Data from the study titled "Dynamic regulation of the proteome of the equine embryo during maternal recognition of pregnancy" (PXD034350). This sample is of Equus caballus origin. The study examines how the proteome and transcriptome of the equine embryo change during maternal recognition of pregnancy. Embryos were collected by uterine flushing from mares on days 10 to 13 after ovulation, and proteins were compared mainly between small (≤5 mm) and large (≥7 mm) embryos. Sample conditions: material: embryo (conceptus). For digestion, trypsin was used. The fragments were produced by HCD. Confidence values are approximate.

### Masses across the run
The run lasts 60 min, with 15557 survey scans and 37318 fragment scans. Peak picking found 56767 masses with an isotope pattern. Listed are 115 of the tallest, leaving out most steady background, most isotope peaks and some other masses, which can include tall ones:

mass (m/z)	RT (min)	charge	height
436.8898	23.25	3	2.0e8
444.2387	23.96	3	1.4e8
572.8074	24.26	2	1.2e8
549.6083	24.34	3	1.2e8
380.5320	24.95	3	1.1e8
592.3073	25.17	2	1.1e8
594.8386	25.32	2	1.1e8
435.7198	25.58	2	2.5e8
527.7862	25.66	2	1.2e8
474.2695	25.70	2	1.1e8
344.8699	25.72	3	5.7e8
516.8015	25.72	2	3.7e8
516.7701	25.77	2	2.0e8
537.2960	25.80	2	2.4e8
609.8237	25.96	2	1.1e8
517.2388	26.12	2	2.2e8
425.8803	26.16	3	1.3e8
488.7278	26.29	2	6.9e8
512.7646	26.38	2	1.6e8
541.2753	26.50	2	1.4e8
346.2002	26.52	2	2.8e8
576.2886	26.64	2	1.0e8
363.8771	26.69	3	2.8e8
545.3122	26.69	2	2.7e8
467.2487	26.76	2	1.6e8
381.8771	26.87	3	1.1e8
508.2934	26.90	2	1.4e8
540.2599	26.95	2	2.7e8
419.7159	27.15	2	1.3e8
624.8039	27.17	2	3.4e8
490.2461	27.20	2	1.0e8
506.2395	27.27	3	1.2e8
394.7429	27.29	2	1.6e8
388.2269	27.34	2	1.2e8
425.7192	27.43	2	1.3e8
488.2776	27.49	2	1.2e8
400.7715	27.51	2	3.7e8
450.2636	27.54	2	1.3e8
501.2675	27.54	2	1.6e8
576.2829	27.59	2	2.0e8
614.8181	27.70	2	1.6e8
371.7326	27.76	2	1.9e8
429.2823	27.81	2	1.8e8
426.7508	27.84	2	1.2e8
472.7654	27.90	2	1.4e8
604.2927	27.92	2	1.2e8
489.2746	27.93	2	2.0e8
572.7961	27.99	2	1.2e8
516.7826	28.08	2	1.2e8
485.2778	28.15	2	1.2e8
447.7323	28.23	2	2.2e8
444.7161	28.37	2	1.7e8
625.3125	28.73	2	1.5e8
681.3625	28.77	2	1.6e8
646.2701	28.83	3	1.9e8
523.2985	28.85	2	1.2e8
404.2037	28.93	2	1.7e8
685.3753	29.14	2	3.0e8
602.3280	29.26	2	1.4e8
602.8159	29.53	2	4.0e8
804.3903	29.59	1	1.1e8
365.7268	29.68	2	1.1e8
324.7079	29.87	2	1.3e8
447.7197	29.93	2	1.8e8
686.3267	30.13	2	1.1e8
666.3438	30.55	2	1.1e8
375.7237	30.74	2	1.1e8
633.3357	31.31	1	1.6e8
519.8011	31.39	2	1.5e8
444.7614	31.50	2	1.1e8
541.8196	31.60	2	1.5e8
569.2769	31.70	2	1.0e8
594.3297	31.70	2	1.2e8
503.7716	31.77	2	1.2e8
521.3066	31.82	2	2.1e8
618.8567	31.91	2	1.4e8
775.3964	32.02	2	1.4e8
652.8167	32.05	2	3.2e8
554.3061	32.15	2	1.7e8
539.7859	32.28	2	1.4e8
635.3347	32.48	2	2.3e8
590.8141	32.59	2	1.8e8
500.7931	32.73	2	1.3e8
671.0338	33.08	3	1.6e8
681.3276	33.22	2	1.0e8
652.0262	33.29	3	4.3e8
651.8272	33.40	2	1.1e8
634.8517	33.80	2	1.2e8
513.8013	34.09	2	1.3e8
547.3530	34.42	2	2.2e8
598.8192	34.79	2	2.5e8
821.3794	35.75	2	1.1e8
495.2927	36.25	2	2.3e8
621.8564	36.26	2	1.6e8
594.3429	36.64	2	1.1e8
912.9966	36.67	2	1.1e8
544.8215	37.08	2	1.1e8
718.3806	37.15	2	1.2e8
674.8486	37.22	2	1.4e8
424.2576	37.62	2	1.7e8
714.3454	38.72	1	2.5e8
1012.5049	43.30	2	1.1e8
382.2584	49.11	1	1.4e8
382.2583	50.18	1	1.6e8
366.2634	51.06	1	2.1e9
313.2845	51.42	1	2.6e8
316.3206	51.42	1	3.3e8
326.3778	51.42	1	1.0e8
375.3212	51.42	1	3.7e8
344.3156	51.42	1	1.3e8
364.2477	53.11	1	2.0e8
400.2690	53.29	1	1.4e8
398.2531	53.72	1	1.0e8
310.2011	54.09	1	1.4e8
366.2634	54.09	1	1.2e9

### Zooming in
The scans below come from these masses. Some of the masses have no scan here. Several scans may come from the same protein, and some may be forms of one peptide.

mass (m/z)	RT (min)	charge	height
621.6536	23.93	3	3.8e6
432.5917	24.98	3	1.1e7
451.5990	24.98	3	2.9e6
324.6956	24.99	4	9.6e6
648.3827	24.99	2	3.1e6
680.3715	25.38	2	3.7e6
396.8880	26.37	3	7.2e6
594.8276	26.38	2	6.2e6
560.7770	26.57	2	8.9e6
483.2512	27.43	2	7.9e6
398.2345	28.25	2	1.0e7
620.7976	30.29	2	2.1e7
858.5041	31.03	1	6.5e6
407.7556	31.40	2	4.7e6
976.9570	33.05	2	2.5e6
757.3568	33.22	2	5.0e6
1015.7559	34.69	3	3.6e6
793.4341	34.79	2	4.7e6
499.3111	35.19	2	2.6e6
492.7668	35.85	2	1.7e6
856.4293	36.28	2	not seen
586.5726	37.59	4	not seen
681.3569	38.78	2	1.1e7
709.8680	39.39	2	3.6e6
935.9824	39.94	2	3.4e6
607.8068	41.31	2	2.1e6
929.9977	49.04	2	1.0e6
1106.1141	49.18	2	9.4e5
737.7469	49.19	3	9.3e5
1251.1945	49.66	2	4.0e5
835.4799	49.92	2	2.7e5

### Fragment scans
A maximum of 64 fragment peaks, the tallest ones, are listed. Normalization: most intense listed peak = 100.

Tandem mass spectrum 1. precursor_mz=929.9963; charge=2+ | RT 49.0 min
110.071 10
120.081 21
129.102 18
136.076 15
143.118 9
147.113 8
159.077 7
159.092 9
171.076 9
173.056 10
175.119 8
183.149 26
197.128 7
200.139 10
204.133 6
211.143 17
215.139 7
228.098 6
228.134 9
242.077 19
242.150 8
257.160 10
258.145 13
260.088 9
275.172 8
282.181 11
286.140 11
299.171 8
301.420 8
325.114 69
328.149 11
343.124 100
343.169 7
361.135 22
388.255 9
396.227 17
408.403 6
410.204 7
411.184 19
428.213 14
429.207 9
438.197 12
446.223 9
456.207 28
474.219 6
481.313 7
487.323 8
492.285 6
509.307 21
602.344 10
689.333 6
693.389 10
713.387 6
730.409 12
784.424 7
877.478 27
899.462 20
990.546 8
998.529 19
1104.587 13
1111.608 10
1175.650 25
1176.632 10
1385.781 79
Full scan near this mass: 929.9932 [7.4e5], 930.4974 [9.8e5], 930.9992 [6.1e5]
Sequence: DGSTIPIANIFQDVIQK (confidence 99%)
From: Carnosine dipeptidase 1 (CNDP1, A0A9L0SUP6)
Annotation:
immonium F 120.081
y1-H2O 129.102
y1 147.113
b2 173.056
internal IP-CO 183.149
internal TI-H2O 197.128
internal NI-CO 200.139
internal IP 211.143
internal TI 215.139
internal NI 228.134
b3-H2O 242.077
internal IQ 242.150
y2-H2O 257.160
y2-NH3 258.145
b3 260.088
y2 275.172
internal PIA 282.181
internal IAN 299.171
b4-H2O 343.124
b4 361.135
y3 388.255
internal PIAN 396.227
a5 446.223
b5-H2O 456.207
b5 474.219
y4 487.323
internal PIANI 509.307
y12^2 693.389
y6-NH3 713.387
y6 730.409
y7 877.478
y10 1175.650
y12 1385.781

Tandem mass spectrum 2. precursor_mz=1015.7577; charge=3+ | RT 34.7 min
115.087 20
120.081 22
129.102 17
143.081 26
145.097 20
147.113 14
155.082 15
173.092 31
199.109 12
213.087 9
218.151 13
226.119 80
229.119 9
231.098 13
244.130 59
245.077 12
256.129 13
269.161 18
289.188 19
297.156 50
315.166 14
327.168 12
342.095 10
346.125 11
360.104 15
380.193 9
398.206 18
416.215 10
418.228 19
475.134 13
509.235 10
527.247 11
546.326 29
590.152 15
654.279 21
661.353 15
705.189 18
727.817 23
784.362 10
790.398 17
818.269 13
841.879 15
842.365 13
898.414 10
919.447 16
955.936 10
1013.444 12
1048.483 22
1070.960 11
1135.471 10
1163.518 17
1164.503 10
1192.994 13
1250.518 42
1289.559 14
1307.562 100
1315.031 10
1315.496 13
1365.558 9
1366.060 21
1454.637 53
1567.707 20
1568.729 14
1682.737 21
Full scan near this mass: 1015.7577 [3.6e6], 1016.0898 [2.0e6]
Sequence: AATATEDDEDDDIDLFGSDEEEDKEAAK with an M+1 precursor (confidence 99%)
From: Elongation factor 1-delta (EEF1D, A0A9L0TU59)
Annotation:
a2 115.087
immonium F 120.081
y1-H2O 129.102
b2 143.081
y3^2 145.097
y1 147.113
internal AT-H2O 155.082
internal AT 173.092
internal TE-H2O 213.087
y2 218.151
b3-H2O 226.119
internal DI 229.119
internal TE 231.098
b3 244.130
internal ED 245.077
y3 289.188
b4-H2O 297.156
b4 315.166
internal EDD-H2O 342.095
internal TED 346.125
internal EDD 360.104
b5-H2O 398.206
b5 416.215
y4 418.228
internal DDED 475.134
b6-H2O 527.247
y5 546.326
y12^2 654.279
y6 661.353
y13^2 727.817
y14^2 784.362
y7 790.398
y15^2 841.879
y16^2 898.414
y8 919.447
y17^2 955.936
y18^2 1013.444
y9 1048.483
y19^2 1070.960
y20^2 1135.471
y10 1163.518
y21^2 1192.994
y11 1250.518
y12-H2O 1289.559
y12 1307.562
y23^2 1315.031
y24^2 1365.558
y24^2 13C 1366.060
y13 1454.637
y14 1567.707
y15 1682.737

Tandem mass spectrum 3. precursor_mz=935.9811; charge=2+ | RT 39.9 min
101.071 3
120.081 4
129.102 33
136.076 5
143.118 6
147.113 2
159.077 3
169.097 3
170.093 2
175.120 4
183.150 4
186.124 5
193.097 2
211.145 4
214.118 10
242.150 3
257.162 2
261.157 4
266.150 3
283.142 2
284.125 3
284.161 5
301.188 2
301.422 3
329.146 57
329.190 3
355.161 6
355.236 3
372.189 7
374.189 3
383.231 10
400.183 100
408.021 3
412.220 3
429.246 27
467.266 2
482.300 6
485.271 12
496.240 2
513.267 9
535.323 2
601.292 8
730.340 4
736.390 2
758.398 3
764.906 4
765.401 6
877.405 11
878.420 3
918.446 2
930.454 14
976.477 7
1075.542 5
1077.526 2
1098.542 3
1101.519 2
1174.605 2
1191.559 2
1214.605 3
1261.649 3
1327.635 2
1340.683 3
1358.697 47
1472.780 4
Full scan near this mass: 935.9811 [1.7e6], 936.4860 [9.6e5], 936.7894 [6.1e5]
Sequence: [Carbamidomethyl]-VGDAIPSVVVFEGDPANK (confidence 70%)
From: Peroxiredoxin-5 (A0A9L0T6K3), if the peptide is right
Annotation:
immonium F 120.081
a1 129.102
y1 147.113
internal PA 169.097
internal IP-CO 183.150
a2 186.124
internal IP 211.145
b2 214.118
y2 261.157
internal PSV-H2O 266.150
internal PAN 283.142
internal DPA 284.125
internal PSV 284.161
b3 329.146
a4 372.189
internal PSVV 383.231
b4 400.183
y4-NH3 412.220
y4 429.246
internal PSVVV 482.300
a5 485.271
b5 513.267
y6 601.292
y7 730.340
y14^2 736.390
y8 877.405
y9 976.477
y10 1075.542
y11 1174.605
y12 1261.649
y13-H2O 1340.683
y13 1358.697

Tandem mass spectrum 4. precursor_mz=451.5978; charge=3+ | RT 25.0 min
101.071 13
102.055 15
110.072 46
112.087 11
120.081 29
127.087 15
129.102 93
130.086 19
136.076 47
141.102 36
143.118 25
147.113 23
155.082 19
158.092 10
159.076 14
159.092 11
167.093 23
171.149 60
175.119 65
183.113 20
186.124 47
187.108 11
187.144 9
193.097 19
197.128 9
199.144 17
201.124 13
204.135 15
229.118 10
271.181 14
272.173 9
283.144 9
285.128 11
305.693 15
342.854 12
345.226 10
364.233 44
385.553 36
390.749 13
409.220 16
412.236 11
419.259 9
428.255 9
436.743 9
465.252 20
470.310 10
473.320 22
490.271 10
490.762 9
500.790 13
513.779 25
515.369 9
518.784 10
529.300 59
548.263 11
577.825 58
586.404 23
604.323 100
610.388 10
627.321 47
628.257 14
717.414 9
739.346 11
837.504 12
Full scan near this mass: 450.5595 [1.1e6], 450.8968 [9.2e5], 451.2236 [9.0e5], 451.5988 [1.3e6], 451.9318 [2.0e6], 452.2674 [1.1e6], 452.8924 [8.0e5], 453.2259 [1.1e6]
Sequence: VVPGYGH[Carbamidomethyl]AVLRK (confidence 90%)
From: Citrate synthase (CS, F6XMS1)
Annotation:
immonium H 110.072
immonium R-NH3 112.087
y1-H2O 129.102
y1-NH3 130.086
immonium Y 136.076
y1 147.113
a2 171.149
b2 199.144
y10^3 385.553
y6^2 390.749
y7^2 419.259
y8^2 500.790
y4 515.369
y9^2 529.300
y10^2 577.825
y5 586.404
y7 837.504

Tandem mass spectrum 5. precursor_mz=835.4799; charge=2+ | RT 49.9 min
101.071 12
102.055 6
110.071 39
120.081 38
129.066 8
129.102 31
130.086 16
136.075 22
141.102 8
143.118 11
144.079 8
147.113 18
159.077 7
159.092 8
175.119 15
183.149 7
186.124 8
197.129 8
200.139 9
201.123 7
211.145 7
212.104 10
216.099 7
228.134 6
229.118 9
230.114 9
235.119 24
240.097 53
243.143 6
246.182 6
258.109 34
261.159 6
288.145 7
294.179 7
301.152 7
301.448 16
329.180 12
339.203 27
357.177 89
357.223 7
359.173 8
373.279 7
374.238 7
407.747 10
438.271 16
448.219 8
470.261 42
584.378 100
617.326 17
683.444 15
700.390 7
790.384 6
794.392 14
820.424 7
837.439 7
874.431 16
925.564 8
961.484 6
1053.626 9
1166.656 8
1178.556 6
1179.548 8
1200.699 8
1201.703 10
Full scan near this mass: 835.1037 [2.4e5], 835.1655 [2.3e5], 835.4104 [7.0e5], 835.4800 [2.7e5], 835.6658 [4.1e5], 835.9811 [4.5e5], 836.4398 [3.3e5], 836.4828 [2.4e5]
Sequence: [Acetyl]-SQVLFQELVPLQVK (confidence 99%)
From: Spindle assembly abnormal protein 6 homolog (SASS6, A0A9L0RB57)
Annotation:
immonium Q 101.071
a1 102.055
immonium F 120.081
y1-H2O 129.102
y1-NH3 130.086
y1 147.113
internal PL-CO 183.149
internal VP 197.129
internal QV-CO 200.139
internal PL 211.145
internal QV 228.134
a2 230.114
b2-H2O 240.097
y2 246.182
b2 258.109
internal LF 261.159
a3 329.180
internal PLQ 339.203
b3 357.177
y3 374.238
internal VPLQ 438.271
b4 470.261
y5 584.378
b5 617.326
y6 683.444
b7 874.431
y8 925.564
y9 1053.626
y10 1200.699
y10 13C 1201.703

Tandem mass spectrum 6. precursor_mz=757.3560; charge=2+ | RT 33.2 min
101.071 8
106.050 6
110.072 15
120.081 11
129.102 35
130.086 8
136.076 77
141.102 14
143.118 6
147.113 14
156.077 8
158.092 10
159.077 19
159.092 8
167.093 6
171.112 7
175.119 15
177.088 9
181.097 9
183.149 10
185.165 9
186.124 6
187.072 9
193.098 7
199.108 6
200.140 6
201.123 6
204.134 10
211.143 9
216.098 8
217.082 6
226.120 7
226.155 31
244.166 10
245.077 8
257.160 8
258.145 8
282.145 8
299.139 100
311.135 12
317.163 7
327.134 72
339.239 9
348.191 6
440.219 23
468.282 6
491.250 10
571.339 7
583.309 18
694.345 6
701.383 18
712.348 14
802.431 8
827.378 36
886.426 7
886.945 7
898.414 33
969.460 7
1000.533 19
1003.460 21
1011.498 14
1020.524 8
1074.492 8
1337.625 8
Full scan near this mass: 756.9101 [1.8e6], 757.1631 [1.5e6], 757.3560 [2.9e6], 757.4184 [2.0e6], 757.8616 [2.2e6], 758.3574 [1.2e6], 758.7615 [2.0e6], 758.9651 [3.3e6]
Sequence: YYLAPKIEDEDAS (confidence 90%)
From: DNA sliding clamp PCNA (PCNA, F6R950)
Annotation:
y1 106.050
immonium Y 136.076
y2-H2O 159.077
y2 177.088
a2 299.139
b2 327.134
internal PKI 339.239
internal YLA 348.191
b3 440.219
internal PKIE 468.282
internal PKIED 583.309
internal PKIEDE 712.348
y9 1003.460
y10 1074.492
b11 1337.625

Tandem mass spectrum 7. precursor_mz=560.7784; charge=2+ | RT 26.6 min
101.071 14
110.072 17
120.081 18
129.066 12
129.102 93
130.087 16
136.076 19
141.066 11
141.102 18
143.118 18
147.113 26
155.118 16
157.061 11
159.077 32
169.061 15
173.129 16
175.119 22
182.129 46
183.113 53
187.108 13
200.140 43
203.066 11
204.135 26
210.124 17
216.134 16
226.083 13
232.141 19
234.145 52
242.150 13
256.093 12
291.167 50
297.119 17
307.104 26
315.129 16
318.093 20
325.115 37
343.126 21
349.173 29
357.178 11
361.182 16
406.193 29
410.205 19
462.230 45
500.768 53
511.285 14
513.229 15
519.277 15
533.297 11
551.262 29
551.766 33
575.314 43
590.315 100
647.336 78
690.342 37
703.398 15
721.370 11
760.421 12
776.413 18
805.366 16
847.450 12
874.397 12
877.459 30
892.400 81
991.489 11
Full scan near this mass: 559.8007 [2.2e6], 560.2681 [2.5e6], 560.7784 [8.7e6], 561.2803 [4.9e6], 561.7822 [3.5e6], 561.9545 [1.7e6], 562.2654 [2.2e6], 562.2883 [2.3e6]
Sequence: none found

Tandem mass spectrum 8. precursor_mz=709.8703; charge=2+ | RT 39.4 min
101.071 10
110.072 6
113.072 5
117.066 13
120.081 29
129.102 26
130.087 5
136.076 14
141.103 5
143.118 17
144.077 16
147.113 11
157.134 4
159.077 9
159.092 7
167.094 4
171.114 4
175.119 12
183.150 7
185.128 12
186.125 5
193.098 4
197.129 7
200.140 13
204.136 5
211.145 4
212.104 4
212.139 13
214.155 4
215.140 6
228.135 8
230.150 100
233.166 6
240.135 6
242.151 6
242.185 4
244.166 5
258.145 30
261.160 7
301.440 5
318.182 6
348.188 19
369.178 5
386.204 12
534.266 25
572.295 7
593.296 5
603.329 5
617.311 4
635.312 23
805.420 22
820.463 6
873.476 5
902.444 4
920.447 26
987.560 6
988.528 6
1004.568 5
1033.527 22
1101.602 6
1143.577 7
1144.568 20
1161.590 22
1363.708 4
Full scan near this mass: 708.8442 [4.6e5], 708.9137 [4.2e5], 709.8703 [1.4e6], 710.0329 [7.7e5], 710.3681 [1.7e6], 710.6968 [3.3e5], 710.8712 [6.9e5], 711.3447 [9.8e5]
Sequence: [Carbamidomethyl]-SIQLDGLTWGGSK (confidence 55%)
From: Elongation factor 1-delta (EEF1D, A0A9L0TU59), if the peptide is right
Annotation:
immonium Q 101.071
a1 117.066
y1-H2O 129.102
y1-NH3 130.087
internal GL-CO 143.118
y1 147.113
immonium W 159.092
internal GL 171.114
internal LT-H2O 197.129
internal IQ-CO 214.155
internal LT 215.140
a2 230.150
b2-H2O 240.135
internal IQ 242.151
b2 258.145
y4 348.188
b3-NH3 369.178
b3 386.204
y5 534.266
y11-H2O^2 572.295
y6 635.312
y8 805.420
y9-H2O 902.444
y9 920.447
y10 1033.527
y11-H2O 1143.577
y11-NH3 1144.568
y11 1161.590

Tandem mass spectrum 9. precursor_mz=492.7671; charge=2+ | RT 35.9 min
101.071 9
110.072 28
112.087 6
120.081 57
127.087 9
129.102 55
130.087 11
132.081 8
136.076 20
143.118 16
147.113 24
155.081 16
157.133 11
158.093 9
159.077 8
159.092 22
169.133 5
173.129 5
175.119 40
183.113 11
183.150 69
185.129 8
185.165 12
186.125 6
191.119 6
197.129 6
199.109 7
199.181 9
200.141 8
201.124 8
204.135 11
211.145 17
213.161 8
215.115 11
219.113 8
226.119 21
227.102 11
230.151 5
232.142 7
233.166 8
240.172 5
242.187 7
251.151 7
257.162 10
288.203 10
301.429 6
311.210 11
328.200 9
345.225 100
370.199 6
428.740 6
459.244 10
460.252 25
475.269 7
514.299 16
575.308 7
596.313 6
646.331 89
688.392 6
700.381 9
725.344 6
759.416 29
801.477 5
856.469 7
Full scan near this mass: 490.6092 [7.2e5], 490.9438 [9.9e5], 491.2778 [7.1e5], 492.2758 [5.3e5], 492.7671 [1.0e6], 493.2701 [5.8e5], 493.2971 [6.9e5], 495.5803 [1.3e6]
Sequence: unknown

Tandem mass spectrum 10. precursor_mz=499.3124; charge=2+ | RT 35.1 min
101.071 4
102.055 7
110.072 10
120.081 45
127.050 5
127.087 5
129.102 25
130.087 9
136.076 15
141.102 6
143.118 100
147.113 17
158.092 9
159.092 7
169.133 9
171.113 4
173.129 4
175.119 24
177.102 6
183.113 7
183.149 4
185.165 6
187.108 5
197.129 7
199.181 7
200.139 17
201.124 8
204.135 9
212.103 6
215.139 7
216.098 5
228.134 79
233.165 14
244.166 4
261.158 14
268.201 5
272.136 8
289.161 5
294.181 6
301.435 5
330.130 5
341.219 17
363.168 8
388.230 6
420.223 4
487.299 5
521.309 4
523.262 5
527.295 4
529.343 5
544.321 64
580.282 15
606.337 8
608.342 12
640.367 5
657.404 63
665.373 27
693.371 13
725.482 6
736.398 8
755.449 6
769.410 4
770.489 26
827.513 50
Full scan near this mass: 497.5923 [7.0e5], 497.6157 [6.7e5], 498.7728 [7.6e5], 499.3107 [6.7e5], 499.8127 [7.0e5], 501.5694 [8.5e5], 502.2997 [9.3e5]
Sequence: [Carbamidomethyl]-LGIIGVVNR (confidence 90%)
From: Dynamin-1-like protein (DNM1L, A0A5F5PND8)
Annotation:
a1 143.118
y1-NH3 158.092
b1 171.113
y1 175.119
a2 200.139
b2 228.134
y2-NH3 272.136
y2 289.161
b3 341.219
y3 388.230
y4 487.299
y5-NH3 527.295
y5 544.321
y6 657.404
y7 770.489
y8 827.513

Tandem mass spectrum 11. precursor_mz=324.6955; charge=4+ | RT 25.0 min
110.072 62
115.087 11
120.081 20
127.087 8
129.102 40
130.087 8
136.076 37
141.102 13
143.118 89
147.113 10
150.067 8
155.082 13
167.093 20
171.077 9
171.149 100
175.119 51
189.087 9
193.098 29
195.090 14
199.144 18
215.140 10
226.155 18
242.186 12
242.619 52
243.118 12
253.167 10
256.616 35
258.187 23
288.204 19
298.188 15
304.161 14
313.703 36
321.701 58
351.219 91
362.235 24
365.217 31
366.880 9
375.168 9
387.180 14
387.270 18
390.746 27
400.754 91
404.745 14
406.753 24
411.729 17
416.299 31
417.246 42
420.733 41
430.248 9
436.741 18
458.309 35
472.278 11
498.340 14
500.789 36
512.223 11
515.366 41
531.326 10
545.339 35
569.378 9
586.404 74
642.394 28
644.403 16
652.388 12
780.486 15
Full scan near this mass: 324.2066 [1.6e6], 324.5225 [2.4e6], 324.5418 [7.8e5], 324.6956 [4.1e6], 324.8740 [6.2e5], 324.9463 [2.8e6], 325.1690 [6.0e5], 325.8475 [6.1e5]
Against scan 4, the neutral mass is about 57.02 Da lighter. The peaks in common include that scan's b2, y1, y4 and y5. Moved by the same mass, divided by the ion's charge: that scan's y6^2 to 362.235, y7 to 780.486, y7^2 to 390.746, y8^2 to 472.278, y9^2 to 500.789.
Sequence: VVPGYGHAVLRK (confidence 99%)
From: Citrate synthase (CS, F6XMS1)
Annotation:
immonium H 110.072
y1-H2O 129.102
y1-NH3 130.087
immonium Y 136.076
y1 147.113
a2 171.149
b2 199.144
y4^2 258.187
y6^2 362.235
internal PGYG 375.168
y7^2 390.746
y3 416.299
y8^2 472.278
y4-NH3 498.340
y9^2 500.789
internal PGYGH 512.223
y4 515.366
y5-NH3 569.378
y5 586.404
y7 780.486

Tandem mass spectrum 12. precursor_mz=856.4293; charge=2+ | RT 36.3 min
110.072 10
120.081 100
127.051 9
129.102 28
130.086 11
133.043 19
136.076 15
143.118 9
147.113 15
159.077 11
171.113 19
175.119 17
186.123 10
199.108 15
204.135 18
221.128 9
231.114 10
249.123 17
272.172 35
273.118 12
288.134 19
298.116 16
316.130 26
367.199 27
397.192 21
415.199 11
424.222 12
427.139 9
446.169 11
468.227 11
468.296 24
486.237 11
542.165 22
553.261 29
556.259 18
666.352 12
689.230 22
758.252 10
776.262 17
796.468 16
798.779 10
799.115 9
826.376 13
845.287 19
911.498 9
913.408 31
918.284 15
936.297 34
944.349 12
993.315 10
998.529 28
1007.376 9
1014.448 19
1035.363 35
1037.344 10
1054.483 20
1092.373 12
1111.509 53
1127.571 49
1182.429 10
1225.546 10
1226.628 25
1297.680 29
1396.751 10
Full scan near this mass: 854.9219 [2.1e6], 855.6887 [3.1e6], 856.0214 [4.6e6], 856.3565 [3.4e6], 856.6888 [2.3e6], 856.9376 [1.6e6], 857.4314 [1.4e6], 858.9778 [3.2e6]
Sequence: EWVAVESDSIQPVPR (confidence 90%)
From: Carnosine dipeptidase 1 (CNDP1, A0A9L0SUP6)
Annotation:
y1 175.119
y2 272.172
a2 288.134
b2-H2O 298.116
b2 316.130
b3-H2O 397.192
b3 415.199
b4-H2O 468.227
y4 468.296
b4 486.237
y7 796.468
y8 911.498
y9 998.529
y10 1127.571
y12 1297.680
y13 1396.751

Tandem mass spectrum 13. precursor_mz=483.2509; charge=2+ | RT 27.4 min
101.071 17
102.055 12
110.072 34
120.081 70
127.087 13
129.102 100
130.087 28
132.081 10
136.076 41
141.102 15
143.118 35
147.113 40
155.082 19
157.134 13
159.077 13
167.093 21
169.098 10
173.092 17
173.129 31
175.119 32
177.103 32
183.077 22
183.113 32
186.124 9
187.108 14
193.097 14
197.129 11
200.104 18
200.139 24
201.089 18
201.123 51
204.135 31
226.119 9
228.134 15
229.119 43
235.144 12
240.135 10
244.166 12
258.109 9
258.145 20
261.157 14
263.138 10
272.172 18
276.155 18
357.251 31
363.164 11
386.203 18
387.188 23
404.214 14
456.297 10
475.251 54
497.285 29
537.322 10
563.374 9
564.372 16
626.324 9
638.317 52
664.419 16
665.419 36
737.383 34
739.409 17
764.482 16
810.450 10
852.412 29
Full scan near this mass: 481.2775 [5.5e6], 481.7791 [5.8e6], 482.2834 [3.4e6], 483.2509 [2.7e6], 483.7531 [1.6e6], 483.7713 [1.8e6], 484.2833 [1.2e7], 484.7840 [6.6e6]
Sequence: LDVYAQEK (confidence 99%)
From: Farnesyl pyrophosphate synthase (FDPS, A0A3Q2L3W8)
Annotation:
immonium Q 101.071
immonium E 102.055
y1-H2O 129.102
y1-NH3 130.087
immonium Y 136.076
y1 147.113
a2 201.123
b2 229.119
y2-H2O 258.145
y2 276.155
internal YAQ 363.164
y3-H2O 386.203
y3-NH3 387.188
y3 404.214
y4 475.251
y5 638.317
y6 737.383
y7 852.412

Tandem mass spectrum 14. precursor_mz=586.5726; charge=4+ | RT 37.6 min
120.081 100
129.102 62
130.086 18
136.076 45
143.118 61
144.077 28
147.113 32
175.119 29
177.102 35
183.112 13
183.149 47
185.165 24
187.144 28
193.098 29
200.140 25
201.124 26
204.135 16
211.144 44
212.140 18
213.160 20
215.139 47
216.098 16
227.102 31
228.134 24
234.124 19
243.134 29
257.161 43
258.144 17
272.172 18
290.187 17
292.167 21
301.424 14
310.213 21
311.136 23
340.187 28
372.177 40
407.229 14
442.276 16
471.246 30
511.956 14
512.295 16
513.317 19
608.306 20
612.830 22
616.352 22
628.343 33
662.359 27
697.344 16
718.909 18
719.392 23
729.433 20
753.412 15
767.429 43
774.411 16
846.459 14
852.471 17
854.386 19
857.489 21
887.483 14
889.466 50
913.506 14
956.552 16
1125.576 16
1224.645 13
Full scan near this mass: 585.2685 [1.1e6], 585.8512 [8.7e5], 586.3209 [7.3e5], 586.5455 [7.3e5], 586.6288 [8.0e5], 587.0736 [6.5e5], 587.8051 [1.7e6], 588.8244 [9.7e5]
Sequence: IEEVPELPLVVEDKVESYKK (confidence 99%)
From: Large ribosomal subunit protein uL4 (RPL4, F6VX41)
Annotation:
y1-H2O 129.102
y1-NH3 130.086
immonium Y 136.076
y1 147.113
a2 215.139
b2 243.134
internal PLV 310.213
internal PEL 340.187
b3 372.177
b4 471.246
y13^3 511.956
y13^3 13C 512.295
y10^2 612.830
y11^2 662.359
b6 697.344
y12^2 718.909
y6 753.412
y13^2 767.429
b8-H2O 889.466
y9 1125.576
y10 1224.645

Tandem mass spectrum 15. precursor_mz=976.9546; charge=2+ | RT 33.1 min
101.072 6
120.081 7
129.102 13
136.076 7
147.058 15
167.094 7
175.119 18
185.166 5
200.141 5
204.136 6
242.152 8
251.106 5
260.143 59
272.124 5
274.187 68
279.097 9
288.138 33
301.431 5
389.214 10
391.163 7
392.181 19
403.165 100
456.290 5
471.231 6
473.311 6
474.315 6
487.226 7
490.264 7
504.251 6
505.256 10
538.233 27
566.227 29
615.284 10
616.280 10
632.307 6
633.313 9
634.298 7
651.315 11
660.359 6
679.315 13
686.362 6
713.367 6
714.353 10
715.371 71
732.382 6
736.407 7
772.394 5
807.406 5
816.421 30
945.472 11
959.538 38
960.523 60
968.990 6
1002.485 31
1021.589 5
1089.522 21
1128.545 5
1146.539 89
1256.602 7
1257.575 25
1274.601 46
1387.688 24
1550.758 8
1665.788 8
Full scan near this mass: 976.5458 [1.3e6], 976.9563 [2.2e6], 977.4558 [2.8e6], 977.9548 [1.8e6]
Sequence: [Carbamyl]-MLDYLQGSGETPQTDVR (confidence 85%)
From: Neutral alpha-glucosidase AB (GANAB, F7C4H8)
Annotation:
immonium Q 101.072
immonium Y 136.076
a1 147.058
y1 175.119
internal LQ 242.152
a2 260.143
y2 274.187
internal DY 279.097
b2 288.138
y3 389.214
internal LDY 392.181
b3 403.165
y4 490.264
a4 538.233
b4 566.227
a5 651.315
b5 679.315
y6 715.371
y7 816.421
y8 945.472
y9 1002.485
y10 1089.522
y11-H2O 1128.545
y11 1146.539
y12-H2O 1256.602
y12-NH3 1257.575
y12 1274.601
y13 1387.688
y14 1550.758
y15 1665.788

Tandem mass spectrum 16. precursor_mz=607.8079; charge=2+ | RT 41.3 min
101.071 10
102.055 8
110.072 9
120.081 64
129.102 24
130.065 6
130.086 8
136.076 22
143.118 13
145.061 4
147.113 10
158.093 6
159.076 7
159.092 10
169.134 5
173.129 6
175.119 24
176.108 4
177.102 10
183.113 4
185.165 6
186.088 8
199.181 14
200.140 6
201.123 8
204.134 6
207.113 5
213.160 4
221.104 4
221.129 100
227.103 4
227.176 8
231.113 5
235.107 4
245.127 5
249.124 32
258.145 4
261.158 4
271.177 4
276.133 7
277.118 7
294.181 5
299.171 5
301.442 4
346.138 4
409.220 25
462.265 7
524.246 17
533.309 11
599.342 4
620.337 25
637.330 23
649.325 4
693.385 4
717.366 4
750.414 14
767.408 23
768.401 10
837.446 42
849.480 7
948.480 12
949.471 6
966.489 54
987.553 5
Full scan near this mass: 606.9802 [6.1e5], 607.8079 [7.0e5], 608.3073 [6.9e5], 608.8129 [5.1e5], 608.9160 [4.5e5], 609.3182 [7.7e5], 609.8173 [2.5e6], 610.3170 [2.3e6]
Sequence: TFESLIDFSR (confidence 99%)
From: Hydroxyacyl-coenzyme A dehydrogenase, mitochondrial (HADH, A0A9L0SG04)
Annotation:
immonium E 102.055
immonium F 120.081
y1-NH3 158.093
internal SL-CO 173.129
y1 175.119
internal SL-H2O 183.113
internal LI-CO 199.181
internal SL 201.123
internal FS-CO 207.113
a2 221.129
internal LI 227.176
b2-H2O 231.113
internal FS 235.107
y2-NH3 245.127
b2 249.124
internal FE 277.118
y3 409.220
y4 524.246
y5 637.330
y6 750.414
y7 837.446
y8-H2O 948.480
y8-NH3 949.471
y8 966.489

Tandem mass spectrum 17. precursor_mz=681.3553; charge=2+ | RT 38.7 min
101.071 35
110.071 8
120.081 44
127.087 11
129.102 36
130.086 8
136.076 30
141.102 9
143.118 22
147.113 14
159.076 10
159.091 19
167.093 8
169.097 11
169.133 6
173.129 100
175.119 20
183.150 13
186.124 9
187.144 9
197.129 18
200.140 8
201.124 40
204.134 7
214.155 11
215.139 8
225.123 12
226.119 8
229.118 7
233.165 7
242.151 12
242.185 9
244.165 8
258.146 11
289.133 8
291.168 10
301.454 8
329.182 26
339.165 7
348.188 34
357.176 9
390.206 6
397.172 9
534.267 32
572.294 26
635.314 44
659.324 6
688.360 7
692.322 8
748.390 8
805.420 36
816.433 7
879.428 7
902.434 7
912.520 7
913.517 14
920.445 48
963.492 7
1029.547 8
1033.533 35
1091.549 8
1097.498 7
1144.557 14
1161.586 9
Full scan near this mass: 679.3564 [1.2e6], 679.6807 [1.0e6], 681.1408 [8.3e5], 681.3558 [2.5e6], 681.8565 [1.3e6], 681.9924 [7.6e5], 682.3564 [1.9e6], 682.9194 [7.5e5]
Sequence: SIQLDGLTWGGSK (confidence 98%)
From: Elongation factor 1-delta (EEF1D, A0A9L0TU59)
Annotation:
immonium Q 101.071
y1-H2O 129.102
y1-NH3 130.086
y1 147.113
immonium W 159.091
a2 173.129
internal LT-CO 187.144
internal LT-H2O 197.129
b2 201.124
internal IQ-CO 214.155
internal LT 215.139
internal LD 229.118
internal IQ 242.151
y3 291.168
b3 329.182
y4 348.188
internal QLD 357.176
y5 534.267
y11-H2O^2 572.294
y6 635.314
y8 805.420
y9-H2O 902.434
y9 920.445
y10 1033.533
y11-NH3 1144.557
y11 1161.586

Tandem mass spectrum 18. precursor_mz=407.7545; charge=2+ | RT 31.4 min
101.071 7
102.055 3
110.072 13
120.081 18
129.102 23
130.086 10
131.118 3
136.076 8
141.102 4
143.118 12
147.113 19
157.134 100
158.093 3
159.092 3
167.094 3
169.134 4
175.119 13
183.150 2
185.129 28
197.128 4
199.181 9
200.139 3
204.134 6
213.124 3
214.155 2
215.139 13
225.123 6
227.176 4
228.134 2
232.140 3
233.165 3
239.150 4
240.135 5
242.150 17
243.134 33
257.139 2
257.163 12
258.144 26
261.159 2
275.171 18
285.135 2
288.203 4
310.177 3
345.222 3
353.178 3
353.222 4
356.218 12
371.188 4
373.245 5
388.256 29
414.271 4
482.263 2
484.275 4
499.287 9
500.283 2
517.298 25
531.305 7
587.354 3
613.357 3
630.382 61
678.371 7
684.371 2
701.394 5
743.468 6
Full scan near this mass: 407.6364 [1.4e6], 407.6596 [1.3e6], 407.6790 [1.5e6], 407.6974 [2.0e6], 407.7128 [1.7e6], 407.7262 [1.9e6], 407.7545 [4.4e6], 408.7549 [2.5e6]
Sequence: ALLELQK (confidence 98%)
From: Inosine triphosphate pyrophosphatase (ITPA, A0A3Q2H414)
Annotation:
immonium Q 101.071
immonium E 102.055
y1-H2O 129.102
y1-NH3 130.086
y1 147.113
a2 157.134
b2 185.129
internal LL-CO 199.181
internal LQ-CO 214.155
internal LE-CO 215.139
internal LE-H2O 225.123
internal LL 227.176
internal LQ 242.150
internal LE 243.134
y2-H2O 257.163
y2-NH3 258.144
y2 275.171
internal LLE 356.218
y3 388.256
internal LELQ 484.275
y4-H2O 499.287
y4 517.298
y5-NH3 613.357
y5 630.382
y6 743.468

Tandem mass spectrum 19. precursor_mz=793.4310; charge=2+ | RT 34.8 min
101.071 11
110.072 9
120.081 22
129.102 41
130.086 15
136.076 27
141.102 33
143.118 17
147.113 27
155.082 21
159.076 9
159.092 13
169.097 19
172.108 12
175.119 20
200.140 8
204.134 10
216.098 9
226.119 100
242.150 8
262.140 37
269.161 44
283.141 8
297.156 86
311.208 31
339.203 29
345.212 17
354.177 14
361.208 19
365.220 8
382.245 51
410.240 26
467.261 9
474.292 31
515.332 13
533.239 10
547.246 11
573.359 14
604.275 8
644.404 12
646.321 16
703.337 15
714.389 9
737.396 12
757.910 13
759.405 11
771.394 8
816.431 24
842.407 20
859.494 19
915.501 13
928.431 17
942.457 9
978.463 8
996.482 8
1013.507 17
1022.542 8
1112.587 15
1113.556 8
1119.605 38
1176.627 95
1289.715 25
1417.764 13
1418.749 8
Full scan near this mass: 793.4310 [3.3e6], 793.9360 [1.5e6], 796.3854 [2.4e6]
Sequence: APGAIGPYSQAVLVDK (confidence 99%)
From: 2-iminobutanoate/2-iminopropanoate deaminase (LOC100147364, F7A6J6)
Annotation:
immonium Q 101.071
y1-H2O 129.102
y1-NH3 130.086
immonium Y 136.076
a2 141.102
y1 147.113
internal PG 155.082
b2 169.097
internal SQ 216.098
b3 226.119
internal GAI 242.150
y2 262.140
a4 269.161
b4 297.156
internal PGAI 339.203
y3 361.208
a5 382.245
b5 410.240
b6 467.261
y4 474.292
y5 573.359
y6 644.404
internal PYSQAV 646.321
y15^2 757.910
y8 859.494
b11-NH3 996.482
b11 1013.507
y9 1022.542
y10 1119.605
y11 1176.627
y12 1289.715
y14 1417.764

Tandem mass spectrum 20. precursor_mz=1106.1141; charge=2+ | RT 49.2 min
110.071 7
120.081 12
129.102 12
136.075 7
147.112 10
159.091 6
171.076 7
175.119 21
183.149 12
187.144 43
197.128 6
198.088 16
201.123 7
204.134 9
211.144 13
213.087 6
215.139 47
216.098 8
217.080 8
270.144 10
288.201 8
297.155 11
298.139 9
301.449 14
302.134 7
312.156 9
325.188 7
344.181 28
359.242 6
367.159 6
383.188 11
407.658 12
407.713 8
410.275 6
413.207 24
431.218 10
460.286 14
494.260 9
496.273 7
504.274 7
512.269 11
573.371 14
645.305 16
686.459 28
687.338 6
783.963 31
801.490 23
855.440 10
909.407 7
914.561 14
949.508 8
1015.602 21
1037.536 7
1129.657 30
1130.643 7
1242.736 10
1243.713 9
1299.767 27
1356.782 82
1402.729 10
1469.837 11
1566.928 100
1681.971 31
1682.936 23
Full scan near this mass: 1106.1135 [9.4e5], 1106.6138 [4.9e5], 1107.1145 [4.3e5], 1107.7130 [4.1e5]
Sequence: TLESVDPLGGLNTIDILTAIR (confidence 99%)
From: Dynamin-1-like protein (DNM1L, A0A5F5PND8)
Annotation:
y1 175.119
internal PL-CO 183.149
a2 187.144
b2-H2O 197.128
internal NT-H2O 198.088
internal PL 211.144
internal DP 213.087
b2 215.139
internal NT 216.098
internal ES 217.080
y2 288.201
internal SVD 302.134
internal VDP 312.156
internal PLGG 325.188
b3 344.181
y3 359.242
b4-H2O 413.207
b4 431.218
y4 460.286
b5-H2O 512.269
y5 573.371
b6 645.305
y6 686.459
y15^2 783.963
y7 801.490
b8 855.440
y8 914.561
y9 1015.602
y10 1129.657
y11 1242.736
y12 1299.767
y13 1356.782
y15 1566.928
y16 1681.971

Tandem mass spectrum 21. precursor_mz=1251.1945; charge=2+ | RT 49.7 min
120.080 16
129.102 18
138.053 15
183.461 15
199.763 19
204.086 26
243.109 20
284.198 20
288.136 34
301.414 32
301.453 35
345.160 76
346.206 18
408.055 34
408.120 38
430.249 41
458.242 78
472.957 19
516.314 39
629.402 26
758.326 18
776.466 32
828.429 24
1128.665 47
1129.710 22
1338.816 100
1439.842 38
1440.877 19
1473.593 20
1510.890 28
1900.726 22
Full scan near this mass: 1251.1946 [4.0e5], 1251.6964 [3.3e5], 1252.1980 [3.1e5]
Sequence: [Carbamyl]-LMGLIEQYATPLPAAIFLGLAQK (confidence 85%)
From: Farnesyl pyrophosphate synthase (FDPS, A0A3Q2L3W8)
Annotation:
immonium F 120.080
a1 129.102
internal GLI 284.198
b2 288.136
b3 345.160
y3 346.206
a4 430.249
b4 458.242
y5 516.314
y6 629.402
y7 776.466
b7 828.429
y11 1128.665
y13 1338.816
y14 1439.842
y15 1510.890

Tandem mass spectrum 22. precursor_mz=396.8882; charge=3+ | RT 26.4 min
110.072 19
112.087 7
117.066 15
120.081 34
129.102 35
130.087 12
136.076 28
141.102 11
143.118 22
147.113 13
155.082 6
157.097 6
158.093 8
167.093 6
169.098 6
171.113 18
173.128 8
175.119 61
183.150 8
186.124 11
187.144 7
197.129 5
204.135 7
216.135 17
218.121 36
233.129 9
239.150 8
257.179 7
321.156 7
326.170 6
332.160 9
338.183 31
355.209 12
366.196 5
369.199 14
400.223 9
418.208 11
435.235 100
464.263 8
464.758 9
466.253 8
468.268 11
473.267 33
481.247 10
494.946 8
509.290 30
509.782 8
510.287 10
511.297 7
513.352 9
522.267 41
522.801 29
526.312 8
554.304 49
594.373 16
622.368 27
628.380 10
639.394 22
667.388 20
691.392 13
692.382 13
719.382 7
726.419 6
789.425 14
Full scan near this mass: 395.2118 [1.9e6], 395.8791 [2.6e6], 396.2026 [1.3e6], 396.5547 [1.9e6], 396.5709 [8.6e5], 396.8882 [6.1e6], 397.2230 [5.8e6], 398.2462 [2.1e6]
Sequence: [Carbamidomethyl]-SVRPGLSPYR (confidence 90%)
From: Neutral alpha-glucosidase AB (GANAB, F7C4H8)
Annotation:
immonium R-NH3 112.087
a1 117.066
immonium Y 136.076
internal GL-CO 143.118
internal PG 155.082
y1-NH3 158.093
internal GL 171.113
y1 175.119
a2 216.135
y3^2 218.121
y2-NH3 321.156
y2 338.183
b7-NH3^2 369.199
y3-NH3 418.208
y3 435.235
y8-H2O^2 464.263
y8-NH3^2 464.758
y8^2 473.267
y4 522.267
y9^2 522.801
a5 526.312
b5 554.304
a6 639.394
b6 667.388
y7 789.425

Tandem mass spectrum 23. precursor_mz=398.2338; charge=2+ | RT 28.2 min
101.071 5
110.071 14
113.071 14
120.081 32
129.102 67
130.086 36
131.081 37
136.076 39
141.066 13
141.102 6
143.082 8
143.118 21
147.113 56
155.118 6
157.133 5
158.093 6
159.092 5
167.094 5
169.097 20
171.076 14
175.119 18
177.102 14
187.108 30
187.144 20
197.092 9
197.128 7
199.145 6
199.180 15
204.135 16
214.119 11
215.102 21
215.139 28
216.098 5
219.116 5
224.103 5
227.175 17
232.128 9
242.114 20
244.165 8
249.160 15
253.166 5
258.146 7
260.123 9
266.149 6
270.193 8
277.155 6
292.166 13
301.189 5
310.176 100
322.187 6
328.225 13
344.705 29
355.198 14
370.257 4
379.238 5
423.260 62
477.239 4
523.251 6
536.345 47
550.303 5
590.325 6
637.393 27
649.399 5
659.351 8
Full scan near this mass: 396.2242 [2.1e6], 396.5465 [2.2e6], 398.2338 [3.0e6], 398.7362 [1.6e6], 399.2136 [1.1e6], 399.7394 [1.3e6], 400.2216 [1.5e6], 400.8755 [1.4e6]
Sequence: no confident match

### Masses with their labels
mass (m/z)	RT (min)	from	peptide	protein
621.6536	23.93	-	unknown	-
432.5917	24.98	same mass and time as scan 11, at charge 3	VVPGYGHAVLRK	Citrate synthase (F6XMS1)
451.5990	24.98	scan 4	VVPGYGH[Carbamidomethyl]AVLRK	Citrate synthase (F6XMS1)
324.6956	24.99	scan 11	VVPGYGHAVLRK	Citrate synthase (F6XMS1)
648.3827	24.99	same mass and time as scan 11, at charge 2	VVPGYGHAVLRK	Citrate synthase (F6XMS1)
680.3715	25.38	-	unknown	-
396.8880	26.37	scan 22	[Carbamidomethyl]-SVRPGLSPYR	GANAB
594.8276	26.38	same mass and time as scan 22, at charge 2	[Carbamidomethyl]-SVRPGLSPYR	GANAB
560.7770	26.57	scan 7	unknown	-
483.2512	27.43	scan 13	LDVYAQEK	FDPS
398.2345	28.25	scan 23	unknown	-
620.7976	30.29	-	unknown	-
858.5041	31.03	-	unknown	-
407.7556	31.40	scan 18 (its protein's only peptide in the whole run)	ALLELQK	ITPA (rests on one peptide)
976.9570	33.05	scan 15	[Carbamyl]-MLDYLQGSGETPQTDVR	GANAB
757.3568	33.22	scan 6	YYLAPKIEDEDAS	PCNA
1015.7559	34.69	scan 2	AATATEDDEDDDIDLFGSDEEEDKEAAK with an M+1 precursor	EEF1D
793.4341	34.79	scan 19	APGAIGPYSQAVLVDK	2-iminobutanoate/2-iminopropanoate deaminase (F7A6J6)
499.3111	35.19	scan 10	[Carbamidomethyl]-LGIIGVVNR	DNM1L
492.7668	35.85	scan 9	unknown	-
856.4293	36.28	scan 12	EWVAVESDSIQPVPR	CNDP1
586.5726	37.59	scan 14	IEEVPELPLVVEDKVESYKK	RPL4
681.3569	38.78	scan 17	SIQLDGLTWGGSK	EEF1D
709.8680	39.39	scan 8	[Carbamidomethyl]-SIQLDGLTWGGSK (uncertain)	EEF1D, if the peptide is right
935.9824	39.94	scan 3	[Carbamidomethyl]-VGDAIPSVVVFEGDPANK (uncertain)	Peroxiredoxin-5 (A0A9L0T6K3), if the peptide is right
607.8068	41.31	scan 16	TFESLIDFSR	HADH
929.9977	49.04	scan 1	DGSTIPIANIFQDVIQK	CNDP1
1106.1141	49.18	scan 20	TLESVDPLGGLNTIDILTAIR	DNM1L
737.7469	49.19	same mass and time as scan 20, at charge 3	TLESVDPLGGLNTIDILTAIR	DNM1L
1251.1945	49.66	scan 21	[Carbamyl]-LMGLIEQYATPLPAAIFLGLAQK	FDPS
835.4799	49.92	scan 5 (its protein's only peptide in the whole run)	[Acetyl]-SQVLFQELVPLQVK	SASS6 (rests on one peptide)

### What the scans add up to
- Scans 1 and 12: 2 peptides of Carnosine dipeptidase 1 (CNDP1, A0A9L0SUP6). These scans cover residues 71-85 and 463-479 of its 523 residues.
- Scans 2 and 17: 2 peptides of Elongation factor 1-delta (EEF1D, A0A9L0TU59). These scans cover residues 597-624 and 671-683 of its 732 residues. Scan 8 may belong here too.
- Scans 10 and 20: 2 peptides of Dynamin-1-like protein (DNM1L, A0A5F5PND8). These scans cover residues 252-260 and 390-410 of its 749 residues.
- Scans 13 and 21: 2 peptides of Farnesyl pyrophosphate synthase (FDPS, A0A3Q2L3W8). These scans cover residues 74-81 and 392-414 of its 420 residues.
- Scans 15 and 22: 2 peptides of Neutral alpha-glucosidase AB (GANAB, F7C4H8). These scans cover residues 52-61 and 360-376 of its 966 residues.